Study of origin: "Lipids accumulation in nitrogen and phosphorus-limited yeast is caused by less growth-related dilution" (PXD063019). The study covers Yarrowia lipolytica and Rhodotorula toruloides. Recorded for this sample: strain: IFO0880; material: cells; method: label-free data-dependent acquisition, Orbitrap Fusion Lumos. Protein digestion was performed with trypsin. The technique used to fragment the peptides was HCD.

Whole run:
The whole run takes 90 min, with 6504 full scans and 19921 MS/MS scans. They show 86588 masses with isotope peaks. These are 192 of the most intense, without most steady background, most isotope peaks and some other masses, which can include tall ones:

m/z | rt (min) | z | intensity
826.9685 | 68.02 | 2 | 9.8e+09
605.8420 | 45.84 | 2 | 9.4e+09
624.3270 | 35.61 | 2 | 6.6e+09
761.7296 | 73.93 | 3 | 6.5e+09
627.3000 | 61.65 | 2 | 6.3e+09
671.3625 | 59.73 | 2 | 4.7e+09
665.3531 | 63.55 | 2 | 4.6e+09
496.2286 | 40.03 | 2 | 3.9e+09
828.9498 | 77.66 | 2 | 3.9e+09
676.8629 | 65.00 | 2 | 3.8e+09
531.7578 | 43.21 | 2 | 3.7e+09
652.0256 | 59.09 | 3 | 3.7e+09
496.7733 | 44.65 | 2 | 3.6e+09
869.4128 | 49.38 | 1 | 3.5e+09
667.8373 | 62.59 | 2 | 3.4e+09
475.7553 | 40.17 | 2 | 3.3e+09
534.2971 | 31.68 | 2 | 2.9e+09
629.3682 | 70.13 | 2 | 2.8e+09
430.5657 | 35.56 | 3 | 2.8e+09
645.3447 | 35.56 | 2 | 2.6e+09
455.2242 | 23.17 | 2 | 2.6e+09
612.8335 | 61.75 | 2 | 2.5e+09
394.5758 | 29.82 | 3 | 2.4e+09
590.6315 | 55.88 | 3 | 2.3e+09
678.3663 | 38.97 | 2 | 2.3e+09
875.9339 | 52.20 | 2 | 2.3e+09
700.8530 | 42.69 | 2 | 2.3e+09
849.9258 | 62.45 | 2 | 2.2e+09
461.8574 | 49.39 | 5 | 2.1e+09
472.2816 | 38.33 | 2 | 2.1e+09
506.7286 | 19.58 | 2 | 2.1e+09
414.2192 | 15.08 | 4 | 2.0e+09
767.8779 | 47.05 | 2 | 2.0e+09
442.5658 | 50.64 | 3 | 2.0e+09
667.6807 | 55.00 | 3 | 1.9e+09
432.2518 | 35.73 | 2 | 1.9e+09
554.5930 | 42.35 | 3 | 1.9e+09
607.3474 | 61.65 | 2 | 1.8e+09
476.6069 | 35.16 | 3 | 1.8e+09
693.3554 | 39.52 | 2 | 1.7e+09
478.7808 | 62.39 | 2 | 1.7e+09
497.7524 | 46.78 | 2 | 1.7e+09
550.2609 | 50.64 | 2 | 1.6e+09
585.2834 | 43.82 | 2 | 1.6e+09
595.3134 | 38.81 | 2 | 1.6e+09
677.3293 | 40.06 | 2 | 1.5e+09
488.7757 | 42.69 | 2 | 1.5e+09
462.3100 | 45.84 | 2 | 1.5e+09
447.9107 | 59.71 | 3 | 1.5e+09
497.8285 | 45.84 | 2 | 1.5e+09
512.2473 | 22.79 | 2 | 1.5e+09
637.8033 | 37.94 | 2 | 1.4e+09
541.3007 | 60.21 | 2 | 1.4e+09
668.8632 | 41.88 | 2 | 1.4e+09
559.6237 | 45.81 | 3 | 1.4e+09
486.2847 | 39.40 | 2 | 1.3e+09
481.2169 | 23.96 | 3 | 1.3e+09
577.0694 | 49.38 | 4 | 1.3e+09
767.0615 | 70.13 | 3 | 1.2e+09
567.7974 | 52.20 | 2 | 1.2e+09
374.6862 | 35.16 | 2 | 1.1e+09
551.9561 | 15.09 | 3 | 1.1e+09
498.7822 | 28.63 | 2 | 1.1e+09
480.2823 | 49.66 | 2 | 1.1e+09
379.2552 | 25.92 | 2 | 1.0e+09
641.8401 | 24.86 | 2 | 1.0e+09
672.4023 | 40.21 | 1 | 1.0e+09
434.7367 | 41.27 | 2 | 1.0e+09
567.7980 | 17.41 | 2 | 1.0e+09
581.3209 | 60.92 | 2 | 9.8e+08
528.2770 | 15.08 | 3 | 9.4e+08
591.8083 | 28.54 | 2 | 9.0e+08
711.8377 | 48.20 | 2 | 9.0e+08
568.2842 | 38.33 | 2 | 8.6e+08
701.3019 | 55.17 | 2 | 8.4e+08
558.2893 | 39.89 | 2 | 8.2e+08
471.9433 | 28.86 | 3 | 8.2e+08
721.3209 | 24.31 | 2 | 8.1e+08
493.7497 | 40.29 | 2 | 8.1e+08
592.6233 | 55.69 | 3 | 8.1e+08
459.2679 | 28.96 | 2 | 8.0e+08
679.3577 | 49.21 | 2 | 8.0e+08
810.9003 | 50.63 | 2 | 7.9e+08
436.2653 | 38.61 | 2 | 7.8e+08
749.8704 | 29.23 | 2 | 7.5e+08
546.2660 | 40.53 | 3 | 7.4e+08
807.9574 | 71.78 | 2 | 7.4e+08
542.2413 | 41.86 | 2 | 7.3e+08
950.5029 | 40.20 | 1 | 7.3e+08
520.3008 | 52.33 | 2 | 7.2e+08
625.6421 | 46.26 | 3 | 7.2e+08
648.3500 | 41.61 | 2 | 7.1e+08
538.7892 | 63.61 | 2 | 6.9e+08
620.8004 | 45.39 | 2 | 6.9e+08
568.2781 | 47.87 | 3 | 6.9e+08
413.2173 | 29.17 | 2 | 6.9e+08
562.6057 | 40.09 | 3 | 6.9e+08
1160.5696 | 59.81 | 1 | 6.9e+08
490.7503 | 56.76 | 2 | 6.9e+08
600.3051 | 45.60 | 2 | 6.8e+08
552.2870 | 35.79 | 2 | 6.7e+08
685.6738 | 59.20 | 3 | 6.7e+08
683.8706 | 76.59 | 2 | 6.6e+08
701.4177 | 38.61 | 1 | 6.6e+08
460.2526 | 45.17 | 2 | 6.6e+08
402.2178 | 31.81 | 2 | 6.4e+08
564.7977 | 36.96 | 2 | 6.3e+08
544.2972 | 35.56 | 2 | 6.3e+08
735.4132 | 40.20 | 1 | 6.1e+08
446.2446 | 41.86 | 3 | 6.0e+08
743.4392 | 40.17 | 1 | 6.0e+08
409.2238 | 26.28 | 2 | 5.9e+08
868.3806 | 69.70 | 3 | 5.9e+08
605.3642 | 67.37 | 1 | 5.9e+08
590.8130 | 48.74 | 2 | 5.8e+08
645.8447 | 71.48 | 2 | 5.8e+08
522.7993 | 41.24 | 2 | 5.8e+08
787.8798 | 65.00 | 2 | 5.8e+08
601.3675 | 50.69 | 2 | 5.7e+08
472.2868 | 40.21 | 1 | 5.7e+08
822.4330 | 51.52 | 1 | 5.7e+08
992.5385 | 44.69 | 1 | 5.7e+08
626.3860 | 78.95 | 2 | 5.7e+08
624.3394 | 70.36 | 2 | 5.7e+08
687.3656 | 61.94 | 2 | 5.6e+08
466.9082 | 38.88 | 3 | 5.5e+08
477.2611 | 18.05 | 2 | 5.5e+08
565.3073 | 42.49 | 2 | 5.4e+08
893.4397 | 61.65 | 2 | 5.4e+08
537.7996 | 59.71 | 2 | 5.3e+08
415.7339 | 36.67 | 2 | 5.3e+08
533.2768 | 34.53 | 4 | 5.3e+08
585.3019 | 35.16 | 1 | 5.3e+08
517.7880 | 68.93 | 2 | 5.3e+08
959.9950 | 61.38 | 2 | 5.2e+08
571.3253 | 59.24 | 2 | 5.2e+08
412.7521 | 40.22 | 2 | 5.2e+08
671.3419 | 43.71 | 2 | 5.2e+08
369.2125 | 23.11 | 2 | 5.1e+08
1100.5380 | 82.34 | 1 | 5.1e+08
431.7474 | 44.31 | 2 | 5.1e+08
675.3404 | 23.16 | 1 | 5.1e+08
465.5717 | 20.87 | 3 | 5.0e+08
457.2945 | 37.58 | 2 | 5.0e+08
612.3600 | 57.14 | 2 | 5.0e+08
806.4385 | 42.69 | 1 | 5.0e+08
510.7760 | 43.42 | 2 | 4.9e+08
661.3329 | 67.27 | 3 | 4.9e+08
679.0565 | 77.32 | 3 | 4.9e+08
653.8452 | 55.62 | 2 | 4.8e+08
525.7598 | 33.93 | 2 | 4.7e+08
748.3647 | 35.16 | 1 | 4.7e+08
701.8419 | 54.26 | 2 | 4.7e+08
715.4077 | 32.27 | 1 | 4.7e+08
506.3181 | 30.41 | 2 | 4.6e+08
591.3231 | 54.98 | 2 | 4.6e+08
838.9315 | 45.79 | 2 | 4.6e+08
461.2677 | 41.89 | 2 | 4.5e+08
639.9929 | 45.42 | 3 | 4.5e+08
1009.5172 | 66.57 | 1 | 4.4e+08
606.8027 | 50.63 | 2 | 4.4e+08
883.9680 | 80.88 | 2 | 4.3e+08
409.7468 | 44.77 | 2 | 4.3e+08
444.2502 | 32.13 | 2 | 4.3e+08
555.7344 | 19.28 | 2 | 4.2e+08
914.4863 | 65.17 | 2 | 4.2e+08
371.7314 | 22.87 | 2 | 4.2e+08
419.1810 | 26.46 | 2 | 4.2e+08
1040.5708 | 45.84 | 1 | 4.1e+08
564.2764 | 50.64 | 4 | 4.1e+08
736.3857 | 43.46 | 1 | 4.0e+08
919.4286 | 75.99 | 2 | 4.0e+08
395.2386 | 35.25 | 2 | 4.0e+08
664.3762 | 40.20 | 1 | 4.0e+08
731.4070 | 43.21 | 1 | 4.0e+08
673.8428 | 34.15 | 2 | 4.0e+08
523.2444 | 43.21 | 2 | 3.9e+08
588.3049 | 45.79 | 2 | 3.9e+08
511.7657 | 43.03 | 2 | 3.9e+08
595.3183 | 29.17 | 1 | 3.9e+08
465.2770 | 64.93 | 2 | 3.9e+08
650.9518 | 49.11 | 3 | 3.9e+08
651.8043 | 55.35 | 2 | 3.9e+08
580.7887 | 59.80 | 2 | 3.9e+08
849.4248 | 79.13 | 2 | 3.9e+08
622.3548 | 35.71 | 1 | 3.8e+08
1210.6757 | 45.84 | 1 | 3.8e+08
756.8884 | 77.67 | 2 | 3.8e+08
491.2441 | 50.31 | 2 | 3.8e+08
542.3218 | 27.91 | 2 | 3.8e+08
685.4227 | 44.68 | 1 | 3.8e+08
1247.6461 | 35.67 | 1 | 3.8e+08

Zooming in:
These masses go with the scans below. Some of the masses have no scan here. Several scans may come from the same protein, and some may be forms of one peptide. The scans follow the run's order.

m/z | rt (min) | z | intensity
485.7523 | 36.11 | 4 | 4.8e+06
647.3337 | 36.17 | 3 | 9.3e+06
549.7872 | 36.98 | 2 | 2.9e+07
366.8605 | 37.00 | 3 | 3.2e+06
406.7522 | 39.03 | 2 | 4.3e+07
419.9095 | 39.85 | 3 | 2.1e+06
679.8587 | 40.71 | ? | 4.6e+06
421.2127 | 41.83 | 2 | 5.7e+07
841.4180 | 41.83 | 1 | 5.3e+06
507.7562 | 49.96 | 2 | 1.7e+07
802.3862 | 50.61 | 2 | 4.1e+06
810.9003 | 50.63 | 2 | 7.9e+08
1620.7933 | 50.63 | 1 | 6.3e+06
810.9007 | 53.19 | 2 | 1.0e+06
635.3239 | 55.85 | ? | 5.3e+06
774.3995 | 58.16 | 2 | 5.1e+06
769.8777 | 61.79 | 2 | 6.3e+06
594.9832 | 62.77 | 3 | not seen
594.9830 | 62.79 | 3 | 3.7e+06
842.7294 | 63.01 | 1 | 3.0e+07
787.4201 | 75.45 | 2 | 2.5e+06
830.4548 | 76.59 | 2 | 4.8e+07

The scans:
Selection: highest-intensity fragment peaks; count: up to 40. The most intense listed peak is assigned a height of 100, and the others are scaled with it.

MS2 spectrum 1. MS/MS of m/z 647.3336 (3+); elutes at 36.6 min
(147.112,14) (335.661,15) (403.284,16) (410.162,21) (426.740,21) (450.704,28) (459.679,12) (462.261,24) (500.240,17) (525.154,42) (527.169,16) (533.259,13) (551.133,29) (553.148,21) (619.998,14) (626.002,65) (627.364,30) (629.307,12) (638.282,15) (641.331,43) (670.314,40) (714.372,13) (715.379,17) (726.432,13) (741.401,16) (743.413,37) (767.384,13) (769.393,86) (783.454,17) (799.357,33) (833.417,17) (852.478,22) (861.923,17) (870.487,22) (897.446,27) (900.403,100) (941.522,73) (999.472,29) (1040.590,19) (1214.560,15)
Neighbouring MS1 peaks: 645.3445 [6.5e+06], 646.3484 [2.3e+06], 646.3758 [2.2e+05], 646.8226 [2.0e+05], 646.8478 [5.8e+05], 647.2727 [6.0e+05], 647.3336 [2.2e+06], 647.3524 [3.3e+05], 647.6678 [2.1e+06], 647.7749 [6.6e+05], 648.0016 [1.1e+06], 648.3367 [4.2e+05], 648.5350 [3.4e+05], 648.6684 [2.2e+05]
Ion assignments:
mz,ion
147.112,y1
335.661,y6++
426.740,b8-H2O++
450.704,y8++
462.261,b9-H2O++
500.240,y9++
533.259,y5
626.002,prec-CH4SO+++
627.364,b5
641.331,prec-H2O+++
670.314,y6
726.432,b6
783.454,b7
799.357,y7
833.417,b15++
852.478,b8-H2O
861.923,b16++
870.487,b8
897.446,b17++
900.403,y8
941.522,b9
999.472,y9
1040.590,b10
1214.560,y12
Putative IDs:
* RPM(ox)IIVGSAVTEHEEGAK | high, 99%
From: NADH-ubiquinone oxidoreductase 78 kDa subunit, mitochondrial (FGENESH: predicted gene_3.235, A0A0K3CAL9)

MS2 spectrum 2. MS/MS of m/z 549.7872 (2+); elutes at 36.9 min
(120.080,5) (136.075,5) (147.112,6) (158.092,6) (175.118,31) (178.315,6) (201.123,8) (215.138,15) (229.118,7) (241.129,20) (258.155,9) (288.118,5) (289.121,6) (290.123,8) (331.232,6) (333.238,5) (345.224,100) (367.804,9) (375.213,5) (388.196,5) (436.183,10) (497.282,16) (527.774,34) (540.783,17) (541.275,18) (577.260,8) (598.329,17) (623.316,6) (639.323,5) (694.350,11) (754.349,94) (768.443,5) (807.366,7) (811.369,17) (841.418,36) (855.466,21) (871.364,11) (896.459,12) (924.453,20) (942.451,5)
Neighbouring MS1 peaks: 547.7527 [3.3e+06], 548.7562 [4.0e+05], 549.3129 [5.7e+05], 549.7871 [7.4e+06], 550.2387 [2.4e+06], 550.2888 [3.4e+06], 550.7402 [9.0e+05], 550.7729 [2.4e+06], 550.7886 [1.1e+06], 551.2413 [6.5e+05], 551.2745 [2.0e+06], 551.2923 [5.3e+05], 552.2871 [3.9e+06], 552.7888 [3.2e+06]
Ion assignments:
mz,ion
120.080,F immonium
136.075,Y immonium
158.092,y1-NH3
175.118,y1
241.129,b2-NH3
258.155,b2
345.224,y3
375.213,RFA internal
388.196,b3-NH3
540.783,prec-H2O++
541.275,prec-NH3++
623.316,y5
639.323,b5
694.350,y6
754.349,b6
811.369,b7
841.418,y7
896.459,a8
924.453,b8
Putative IDs:
* TRFAYDGLR | high, 99%
From: NADH-ubiquinone oxidoreductase 78 kDa subunit, mitochondrial (FGENESH: predicted gene_3.235, A0A0K3CAL9)

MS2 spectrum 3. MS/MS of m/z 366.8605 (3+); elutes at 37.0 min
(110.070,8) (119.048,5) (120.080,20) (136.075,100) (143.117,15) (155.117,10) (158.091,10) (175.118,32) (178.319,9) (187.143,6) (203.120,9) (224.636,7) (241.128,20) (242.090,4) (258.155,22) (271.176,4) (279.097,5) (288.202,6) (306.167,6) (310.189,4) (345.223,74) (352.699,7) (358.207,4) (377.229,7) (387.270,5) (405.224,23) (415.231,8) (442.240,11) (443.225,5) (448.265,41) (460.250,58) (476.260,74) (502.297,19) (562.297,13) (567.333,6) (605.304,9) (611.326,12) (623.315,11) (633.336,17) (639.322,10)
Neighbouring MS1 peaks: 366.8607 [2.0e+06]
Same neutral mass as scan 2, at another charge and at about the same time. Shared peaks include scan 2's b2, b5, y1, y3 and y5.
Ion assignments:
mz,ion
120.080,F immonium
136.075,Y immonium
158.091,y1-NH3
175.118,y1
241.128,b2-NH3
258.155,b2
271.176,y2-NH3
279.097,YD internal
288.202,y2
345.223,y3
377.229,a3
405.224,b3
442.240,y4-H2O
443.225,y4-NH3
448.265,a4
460.250,y4
476.260,b4
605.304,y5-H2O
611.326,a5
623.315,y5
639.322,b5
Putative IDs:
* TRFAYDGLR | high, 99%
From: NADH-ubiquinone oxidoreductase 78 kDa subunit, mitochondrial (FGENESH: predicted gene_3.235, A0A0K3CAL9)

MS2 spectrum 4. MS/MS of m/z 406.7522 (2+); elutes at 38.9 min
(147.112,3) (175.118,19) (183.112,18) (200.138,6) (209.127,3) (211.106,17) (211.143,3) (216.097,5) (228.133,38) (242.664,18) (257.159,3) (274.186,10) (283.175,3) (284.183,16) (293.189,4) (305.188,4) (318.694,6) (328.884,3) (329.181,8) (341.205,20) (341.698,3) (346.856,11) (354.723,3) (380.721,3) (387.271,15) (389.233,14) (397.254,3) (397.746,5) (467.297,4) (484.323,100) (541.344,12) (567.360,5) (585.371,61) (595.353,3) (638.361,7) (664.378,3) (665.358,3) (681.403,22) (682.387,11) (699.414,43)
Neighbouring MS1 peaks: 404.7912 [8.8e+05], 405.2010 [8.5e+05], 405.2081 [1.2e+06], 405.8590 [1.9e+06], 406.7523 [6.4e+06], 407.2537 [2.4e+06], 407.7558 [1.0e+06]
Ion assignments:
mz,ion
175.118,y1
200.138,a2
211.106,b2-NH3
211.143,PL internal
216.097,NT internal
228.133,b2
242.664,y4++
257.159,y2-NH3
274.186,y2
284.183,y5-H2O++
293.189,y5++
329.181,b3
341.205,y6-H2O++
341.698,y6-NH3++
387.271,y3
397.746,prec-H2O++
467.297,y4-NH3
484.323,y4
567.360,y5-H2O
585.371,y5
681.403,y6-H2O
682.387,y6-NH3
699.414,y6
Putative IDs:
* LNTPLVR | high, 99%
From: NADH-ubiquinone oxidoreductase 78 kDa subunit, mitochondrial (FGENESH: predicted gene_3.235, A0A0K3CAL9)

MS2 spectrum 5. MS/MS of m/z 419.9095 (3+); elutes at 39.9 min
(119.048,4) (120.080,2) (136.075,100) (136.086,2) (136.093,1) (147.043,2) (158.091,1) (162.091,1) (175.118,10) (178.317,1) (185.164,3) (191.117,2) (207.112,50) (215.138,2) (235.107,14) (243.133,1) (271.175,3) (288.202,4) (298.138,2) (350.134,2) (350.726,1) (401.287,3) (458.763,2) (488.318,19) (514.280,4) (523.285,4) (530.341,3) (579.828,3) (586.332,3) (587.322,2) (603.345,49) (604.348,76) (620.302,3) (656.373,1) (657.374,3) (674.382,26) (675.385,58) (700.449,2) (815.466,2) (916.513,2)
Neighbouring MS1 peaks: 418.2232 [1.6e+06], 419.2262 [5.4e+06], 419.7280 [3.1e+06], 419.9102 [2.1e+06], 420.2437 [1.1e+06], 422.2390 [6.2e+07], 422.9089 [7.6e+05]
Ion assignments:
mz,ion
185.164,a2
350.726,y6++
458.763,y8++
514.280,y9-H2O++
523.285,y9++
530.341,y4
579.828,y10++
700.449,y6
815.466,y7
916.513,y8
Putative IDs:
* VLETDGINLRK | fairly high, 90%
From: DNA-directed RNA polymerase subunit (RHTO0S_10e07690g, A0A061B639)

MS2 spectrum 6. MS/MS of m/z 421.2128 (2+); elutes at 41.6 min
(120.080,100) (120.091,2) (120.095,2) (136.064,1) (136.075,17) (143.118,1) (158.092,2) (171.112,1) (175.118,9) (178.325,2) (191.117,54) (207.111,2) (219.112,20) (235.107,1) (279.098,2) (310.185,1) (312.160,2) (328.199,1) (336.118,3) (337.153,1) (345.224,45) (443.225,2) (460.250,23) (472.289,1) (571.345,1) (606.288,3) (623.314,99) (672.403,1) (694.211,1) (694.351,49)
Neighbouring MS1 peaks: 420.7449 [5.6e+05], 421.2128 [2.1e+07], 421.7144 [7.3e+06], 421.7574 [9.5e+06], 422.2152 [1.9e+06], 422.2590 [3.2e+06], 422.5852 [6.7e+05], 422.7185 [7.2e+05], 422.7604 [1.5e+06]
Compared with scan 3, this peptide measures about 257.15 Da lighter. Shared peaks include that scan's y1, y3, y4 and y5. Shifted by that mass: that scan's b4 to 219.112 (b2 here).
Ion assignments:
mz,ion
120.080,F immonium
136.075,Y immonium
143.118,GL-CO internal
158.092,y1-NH3
171.112,GL internal
175.118,y1
191.117,a2
207.111,AY-CO internal
219.112,b2
235.107,AY internal
279.098,YD internal
312.160,y5++
328.199,y3-NH3
336.118,YDG internal
345.224,y3
443.225,y4-NH3
460.250,y4
606.288,y5-NH3
623.314,y5
694.351,y6
Putative IDs:
* FAYDGLR | high, 99%
From: NADH-ubiquinone oxidoreductase 78 kDa subunit, mitochondrial (FGENESH: predicted gene_3.235, A0A0K3CAL9)

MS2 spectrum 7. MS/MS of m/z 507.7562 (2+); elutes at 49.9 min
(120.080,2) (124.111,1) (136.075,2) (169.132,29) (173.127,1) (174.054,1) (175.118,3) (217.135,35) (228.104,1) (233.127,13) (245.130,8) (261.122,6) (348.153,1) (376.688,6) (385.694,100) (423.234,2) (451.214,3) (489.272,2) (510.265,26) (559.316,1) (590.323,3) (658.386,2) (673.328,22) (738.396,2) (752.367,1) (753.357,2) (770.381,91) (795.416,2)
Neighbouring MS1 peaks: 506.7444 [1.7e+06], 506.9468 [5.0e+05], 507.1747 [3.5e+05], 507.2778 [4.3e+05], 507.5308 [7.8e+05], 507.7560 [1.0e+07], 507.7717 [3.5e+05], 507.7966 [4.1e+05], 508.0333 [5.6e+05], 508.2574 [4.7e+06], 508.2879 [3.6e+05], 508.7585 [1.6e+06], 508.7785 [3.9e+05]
Ion assignments:
mz,ion
120.080,F immonium
136.075,Y immonium
175.118,y1
217.135,a2
233.127,PY-CO internal
245.130,b2
261.122,PY internal
348.153,PYS internal
376.688,y6-H2O++
385.694,y6++
423.234,y3
451.214,y7++
510.265,y4
673.328,y5
752.367,y6-H2O
753.357,y6-NH3
770.381,y6
Putative IDs:
* LMPYSTFR | high, 99%
From: DNA-directed RNA polymerase subunit (RHTO0S_10e07690g, A0A061B639)

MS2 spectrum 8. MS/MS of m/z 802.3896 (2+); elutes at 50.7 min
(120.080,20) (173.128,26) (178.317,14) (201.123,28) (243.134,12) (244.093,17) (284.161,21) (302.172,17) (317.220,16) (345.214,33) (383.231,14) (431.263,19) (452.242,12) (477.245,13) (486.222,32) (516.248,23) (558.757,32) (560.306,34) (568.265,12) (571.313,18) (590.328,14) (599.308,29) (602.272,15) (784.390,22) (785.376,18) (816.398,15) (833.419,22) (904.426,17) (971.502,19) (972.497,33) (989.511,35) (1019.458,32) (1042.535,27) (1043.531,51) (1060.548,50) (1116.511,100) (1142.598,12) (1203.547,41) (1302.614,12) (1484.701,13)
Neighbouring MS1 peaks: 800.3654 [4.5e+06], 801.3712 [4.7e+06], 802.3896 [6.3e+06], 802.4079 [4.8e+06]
Ion assignments: -
Putative IDs: no reliable match

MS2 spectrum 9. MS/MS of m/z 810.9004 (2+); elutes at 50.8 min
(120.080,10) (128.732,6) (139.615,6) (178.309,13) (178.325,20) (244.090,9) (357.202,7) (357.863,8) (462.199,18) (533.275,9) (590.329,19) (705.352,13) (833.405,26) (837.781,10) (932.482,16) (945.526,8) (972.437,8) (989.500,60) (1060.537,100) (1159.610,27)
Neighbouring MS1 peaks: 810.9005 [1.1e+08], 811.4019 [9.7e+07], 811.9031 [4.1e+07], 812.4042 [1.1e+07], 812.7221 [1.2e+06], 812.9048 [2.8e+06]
Ion assignments:
mz,ion
120.080,F immonium
462.199,b4
590.329,y6
705.352,y7
833.405,y8
932.482,y9
989.500,y10
1060.537,y11
1159.610,y12
Putative IDs:
* FANEVAGVQDLGTSGR | fairly high, 90%
From: NADH-ubiquinone oxidoreductase 78 kDa subunit, mitochondrial (FGENESH: predicted gene_3.235, A0A0K3CAL9)

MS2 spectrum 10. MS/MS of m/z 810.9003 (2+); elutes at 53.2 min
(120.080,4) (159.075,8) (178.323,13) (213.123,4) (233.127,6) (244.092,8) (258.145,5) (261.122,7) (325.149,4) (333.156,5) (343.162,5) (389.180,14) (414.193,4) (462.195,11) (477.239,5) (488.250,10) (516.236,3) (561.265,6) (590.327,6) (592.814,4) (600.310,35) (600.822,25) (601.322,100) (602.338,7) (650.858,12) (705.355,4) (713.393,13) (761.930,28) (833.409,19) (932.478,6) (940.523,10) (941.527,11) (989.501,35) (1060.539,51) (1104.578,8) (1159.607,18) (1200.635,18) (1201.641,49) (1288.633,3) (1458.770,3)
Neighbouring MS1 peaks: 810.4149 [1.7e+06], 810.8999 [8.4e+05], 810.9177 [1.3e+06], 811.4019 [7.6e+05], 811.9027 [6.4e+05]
Same precursor as scan 9, but 2 min later. The peaks in common include that scan's b4, y6, y7, y8, y9, y10, y11 and y12.
Ion assignments:
mz,ion
120.080,F immonium
325.149,NEV-H2O internal
333.156,b3
343.162,NEV internal
462.195,b4
477.239,y5
561.265,b5
590.327,y6
705.355,y7
833.409,y8
932.478,y9
989.501,y10
1060.539,y11
1159.607,y12
1288.633,y13
Putative IDs:
* FANEVAGVQDLGTSGR | high, 99%
From: NADH-ubiquinone oxidoreductase 78 kDa subunit, mitochondrial (FGENESH: predicted gene_3.235, A0A0K3CAL9)

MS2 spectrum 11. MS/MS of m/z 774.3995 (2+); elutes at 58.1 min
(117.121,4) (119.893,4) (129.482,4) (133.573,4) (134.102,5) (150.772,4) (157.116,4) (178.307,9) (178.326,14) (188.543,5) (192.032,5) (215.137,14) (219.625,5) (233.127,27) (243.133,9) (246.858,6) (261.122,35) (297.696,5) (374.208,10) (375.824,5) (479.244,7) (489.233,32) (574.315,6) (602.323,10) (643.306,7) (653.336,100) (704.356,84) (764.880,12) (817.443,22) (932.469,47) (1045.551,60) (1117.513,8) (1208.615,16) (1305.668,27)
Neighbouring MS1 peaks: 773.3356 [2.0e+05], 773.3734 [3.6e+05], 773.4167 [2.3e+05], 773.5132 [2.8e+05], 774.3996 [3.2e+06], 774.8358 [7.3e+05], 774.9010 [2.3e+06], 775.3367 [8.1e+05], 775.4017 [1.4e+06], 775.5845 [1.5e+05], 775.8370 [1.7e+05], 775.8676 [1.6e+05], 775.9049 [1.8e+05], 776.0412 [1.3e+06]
Ion assignments:
mz,ion
215.137,a2
233.127,PY-CO internal
243.133,b2
261.122,PY internal
374.208,PYI internal
479.244,y5
489.233,PYID internal
653.336,y12++
704.356,y7
817.443,y8
932.469,y9
1045.551,y10
1208.615,y11
1305.668,y12
Putative IDs:
* LEPYIDIPQSSASK | high, 99%
From: BY PROTMAP: gi|472582498|gb|EMS20184.1| B-block binding subunit of TFIIIC family protein [Rhodosporidium toruloides NP11] gi|647402374|emb|CDR48628.1| RHTO0S19e01068g1_1 [Rhodosporidium toruloides] (FGENESH: predicted gene_13.186, A0A0K3CPW1)

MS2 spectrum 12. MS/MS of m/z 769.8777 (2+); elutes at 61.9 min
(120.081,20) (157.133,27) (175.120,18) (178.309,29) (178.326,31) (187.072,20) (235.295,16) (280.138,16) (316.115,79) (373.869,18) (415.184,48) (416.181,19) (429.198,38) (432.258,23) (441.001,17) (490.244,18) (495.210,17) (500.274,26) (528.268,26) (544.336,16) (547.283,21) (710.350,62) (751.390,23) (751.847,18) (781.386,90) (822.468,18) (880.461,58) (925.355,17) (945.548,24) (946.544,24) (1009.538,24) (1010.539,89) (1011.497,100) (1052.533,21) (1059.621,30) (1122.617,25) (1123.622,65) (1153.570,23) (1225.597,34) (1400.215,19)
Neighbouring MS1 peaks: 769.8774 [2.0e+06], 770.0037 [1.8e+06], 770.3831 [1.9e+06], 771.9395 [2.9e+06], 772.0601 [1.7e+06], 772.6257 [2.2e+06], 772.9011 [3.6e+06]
Ion assignments:
mz,ion
157.133,a2
175.120,y1
429.198,b4
432.258,y4
500.274,a5
528.268,b5
547.283,y5
710.350,y6
781.386,y7
880.461,y8
1011.497,y9
1225.597,y11
Putative IDs:
* ALEDVMVAYDGTVR | high, 99%
From: DNA-directed RNA polymerase subunit (RHTO0S_10e07690g, A0A061B639)

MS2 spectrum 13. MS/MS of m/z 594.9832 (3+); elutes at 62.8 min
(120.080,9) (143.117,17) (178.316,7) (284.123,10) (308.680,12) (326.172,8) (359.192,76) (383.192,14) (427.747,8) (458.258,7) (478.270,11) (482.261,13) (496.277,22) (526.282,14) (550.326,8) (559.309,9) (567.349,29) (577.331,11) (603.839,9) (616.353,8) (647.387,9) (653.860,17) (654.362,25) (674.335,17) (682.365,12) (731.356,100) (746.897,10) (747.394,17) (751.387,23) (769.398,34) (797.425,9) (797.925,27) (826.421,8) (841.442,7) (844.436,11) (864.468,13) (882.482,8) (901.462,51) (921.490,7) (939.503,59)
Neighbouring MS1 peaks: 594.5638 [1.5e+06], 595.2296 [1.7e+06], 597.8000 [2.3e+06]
Ion assignments:
mz,ion
120.080,F immonium
359.192,y3
458.258,y4
559.309,y5
674.335,y6
682.365,b6
731.356,y7
751.387,b7-H2O
769.398,b7
826.421,y8-H2O
844.436,y8
864.468,b8-H2O
882.482,b8
901.462,y9
921.490,b9-H2O
939.503,b9
Putative IDs:
* LLHNGFSIGIGDTVPDK | high, 99%
From: DNA-directed RNA polymerase subunit (RHTO0S_10e07690g, A0A061B639)

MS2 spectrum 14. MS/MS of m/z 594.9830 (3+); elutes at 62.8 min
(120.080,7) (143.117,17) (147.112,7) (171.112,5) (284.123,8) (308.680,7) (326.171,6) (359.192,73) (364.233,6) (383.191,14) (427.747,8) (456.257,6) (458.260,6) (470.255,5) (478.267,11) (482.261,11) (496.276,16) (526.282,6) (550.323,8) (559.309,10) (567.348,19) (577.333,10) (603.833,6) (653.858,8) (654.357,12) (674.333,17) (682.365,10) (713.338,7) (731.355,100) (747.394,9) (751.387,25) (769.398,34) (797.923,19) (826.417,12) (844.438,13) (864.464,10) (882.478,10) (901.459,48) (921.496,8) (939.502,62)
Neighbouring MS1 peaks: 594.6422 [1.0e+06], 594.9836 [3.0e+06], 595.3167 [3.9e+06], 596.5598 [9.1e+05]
The same precursor as scan 13 and at about the same time. Recurring here: that scan's b9, y3, y4, y5, y6, y7, y8 and y9.
Ion assignments:
mz,ion
120.080,F immonium
143.117,IG-CO internal
147.112,y1
171.112,IG internal
359.192,y3
364.233,b3
458.260,y4
470.255,b9++
559.309,y5
674.333,y6
682.365,b6
713.338,y7-H2O
731.355,y7
751.387,b7-H2O
769.398,b7
844.438,y8
864.464,b8-H2O
882.478,b8
901.459,y9
921.496,b9-H2O
939.502,b9
Putative IDs:
* LLHNGFSIGIGDTVPDK | high, 99%
From: DNA-directed RNA polymerase subunit (RHTO0S_10e07690g, A0A061B639)

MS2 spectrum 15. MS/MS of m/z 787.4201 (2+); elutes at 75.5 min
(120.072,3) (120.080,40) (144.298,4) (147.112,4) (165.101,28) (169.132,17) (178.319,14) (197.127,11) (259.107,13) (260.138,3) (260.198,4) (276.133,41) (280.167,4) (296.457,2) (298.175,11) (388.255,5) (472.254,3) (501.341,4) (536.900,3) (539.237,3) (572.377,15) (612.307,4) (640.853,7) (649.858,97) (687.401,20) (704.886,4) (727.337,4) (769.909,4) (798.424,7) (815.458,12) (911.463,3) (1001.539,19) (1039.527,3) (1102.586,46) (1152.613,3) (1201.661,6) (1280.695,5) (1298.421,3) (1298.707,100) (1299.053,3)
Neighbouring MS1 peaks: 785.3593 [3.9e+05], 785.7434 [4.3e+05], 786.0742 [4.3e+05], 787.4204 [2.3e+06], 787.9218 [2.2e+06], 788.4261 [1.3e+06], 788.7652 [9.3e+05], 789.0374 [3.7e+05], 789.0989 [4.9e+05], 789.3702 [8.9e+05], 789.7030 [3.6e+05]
Ion assignments:
mz,ion
120.080,F immonium
147.112,y1
169.132,PV-CO internal
197.127,PV internal
259.107,b2-NH3
260.198,y2
276.133,b2
280.167,PVT-H2O internal
298.175,PVT internal
388.255,y4
472.254,b4
501.341,y5
572.377,y6
640.853,y12-H2O++
649.858,y12++
687.401,y7
704.886,y13-H2O++
727.337,PVTWQN(deam) internal
798.424,y8-NH3
815.458,y8
1001.539,y9
1102.586,y10
1201.661,y11
1280.695,y12-H2O
1298.707,y12
Putative IDs:
* FQPVTWQN(deam)ALGAIK | high, 99%
From: NADH-ubiquinone oxidoreductase 78 kDa subunit, mitochondrial (FGENESH: predicted gene_3.235, A0A0K3CAL9)

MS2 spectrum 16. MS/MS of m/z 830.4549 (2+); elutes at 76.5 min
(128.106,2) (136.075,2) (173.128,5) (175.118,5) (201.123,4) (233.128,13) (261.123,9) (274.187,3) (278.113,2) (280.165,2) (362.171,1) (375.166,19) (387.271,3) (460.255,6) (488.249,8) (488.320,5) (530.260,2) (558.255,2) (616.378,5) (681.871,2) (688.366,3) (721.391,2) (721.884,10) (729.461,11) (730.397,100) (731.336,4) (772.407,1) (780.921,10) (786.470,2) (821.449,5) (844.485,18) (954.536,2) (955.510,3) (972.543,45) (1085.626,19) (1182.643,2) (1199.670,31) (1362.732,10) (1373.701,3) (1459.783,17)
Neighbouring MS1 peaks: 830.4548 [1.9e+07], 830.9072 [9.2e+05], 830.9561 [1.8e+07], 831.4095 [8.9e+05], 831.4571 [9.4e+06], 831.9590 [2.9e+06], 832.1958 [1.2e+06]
Ion assignments:
mz,ion
136.075,Y immonium
173.128,a2
175.118,y1
201.123,b2
233.128,PY-CO internal
261.123,PY internal
274.187,y2
278.113,YN internal
280.165,b3-H2O
362.171,TPY internal
375.166,PYN internal
387.271,y3
488.249,PYNI internal
488.320,y4
558.255,b5-NH3
616.378,y5
681.871,y11++
688.366,b6
721.391,y12-H2O++
721.884,y12-NH3++
729.461,y6
730.397,y12++
731.336,PYNIQD internal
772.407,y13-NH3++
780.921,y13++
821.449,prec-H2O++
844.485,y7
954.536,y8-H2O
955.510,y8-NH3
972.543,y8
1085.626,y9
1182.643,y10-NH3
1199.670,y10
1362.732,y11
1459.783,y12
Putative IDs:
* VTPYNIQDLQTLVR | high, 99%
From: DNA-directed RNA polymerase subunit (RHTO0S_10e07690g, A0A061B639)

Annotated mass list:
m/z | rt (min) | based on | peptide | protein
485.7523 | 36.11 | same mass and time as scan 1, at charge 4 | RPM(ox)IIVGSAVTEHEEGAK | NADH-ubiquinone oxidoreductase 78 kDa subunit, mitochondrial (A0A0K3CAL9)
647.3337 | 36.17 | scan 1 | RPM(ox)IIVGSAVTEHEEGAK | NADH-ubiquinone oxidoreductase 78 kDa subunit, mitochondrial (A0A0K3CAL9)
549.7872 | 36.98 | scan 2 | TRFAYDGLR | NADH-ubiquinone oxidoreductase 78 kDa subunit, mitochondrial (A0A0K3CAL9)
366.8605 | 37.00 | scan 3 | TRFAYDGLR | NADH-ubiquinone oxidoreductase 78 kDa subunit, mitochondrial (A0A0K3CAL9)
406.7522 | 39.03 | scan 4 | LNTPLVR | NADH-ubiquinone oxidoreductase 78 kDa subunit, mitochondrial (A0A0K3CAL9)
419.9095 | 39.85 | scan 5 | VLETDGINLRK | DNA-directed RNA polymerase subunit (A0A061B639)
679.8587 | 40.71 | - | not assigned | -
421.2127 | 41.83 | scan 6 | FAYDGLR | NADH-ubiquinone oxidoreductase 78 kDa subunit, mitochondrial (A0A0K3CAL9)
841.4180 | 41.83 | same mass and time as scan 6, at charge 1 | FAYDGLR | NADH-ubiquinone oxidoreductase 78 kDa subunit, mitochondrial (A0A0K3CAL9)
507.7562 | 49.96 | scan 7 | LMPYSTFR | DNA-directed RNA polymerase subunit (A0A061B639)
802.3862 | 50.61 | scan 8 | not assigned | -
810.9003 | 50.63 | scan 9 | FANEVAGVQDLGTSGR | NADH-ubiquinone oxidoreductase 78 kDa subunit, mitochondrial (A0A0K3CAL9)
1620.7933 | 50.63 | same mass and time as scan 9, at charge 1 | FANEVAGVQDLGTSGR | NADH-ubiquinone oxidoreductase 78 kDa subunit, mitochondrial (A0A0K3CAL9)
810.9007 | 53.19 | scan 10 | FANEVAGVQDLGTSGR | NADH-ubiquinone oxidoreductase 78 kDa subunit, mitochondrial (A0A0K3CAL9)
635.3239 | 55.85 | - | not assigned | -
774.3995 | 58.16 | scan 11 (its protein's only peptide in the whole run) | LEPYIDIPQSSASK | BY PROTMAP: gi|472582498|gb|EMS20184.1| B-block binding subunit of TFIIIC family protein [Rhodosporidium toruloides NP11] gi|647402374|emb|CDR48628.1| RHTO0S19e01068g1_1 [Rhodosporidium toruloides] (A0A0K3CPW1) (rests on one peptide)
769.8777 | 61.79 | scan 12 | ALEDVMVAYDGTVR | DNA-directed RNA polymerase subunit (A0A061B639)
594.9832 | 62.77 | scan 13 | LLHNGFSIGIGDTVPDK | DNA-directed RNA polymerase subunit (A0A061B639)
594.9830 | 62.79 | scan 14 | LLHNGFSIGIGDTVPDK | DNA-directed RNA polymerase subunit (A0A061B639)
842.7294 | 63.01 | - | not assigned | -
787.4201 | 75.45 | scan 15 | FQPVTWQN(deam)ALGAIK | NADH-ubiquinone oxidoreductase 78 kDa subunit, mitochondrial (A0A0K3CAL9)
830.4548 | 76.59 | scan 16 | VTPYNIQDLQTLVR | DNA-directed RNA polymerase subunit (A0A061B639)

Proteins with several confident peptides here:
- Scans 1, 2, 3, 4, 6, 9, 10 and 15: 6 peptides of NADH-ubiquinone oxidoreductase 78 kDa subunit, mitochondrial (FGENESH: predicted gene_3.235, A0A0K3CAL9). These scans cover residues 216-231, 321-329, 333-339, 344-357 and 506-523 of its 778 residues.
- Scans 5, 7, 12, 13, 14 and 16: 5 peptides of DNA-directed RNA polymerase subunit (RHTO0S_10e07690g, A0A061B639). These scans cover residues 393-406, 474-481, 669-685, 856-869 and 1321-1331 of its 1770 residues.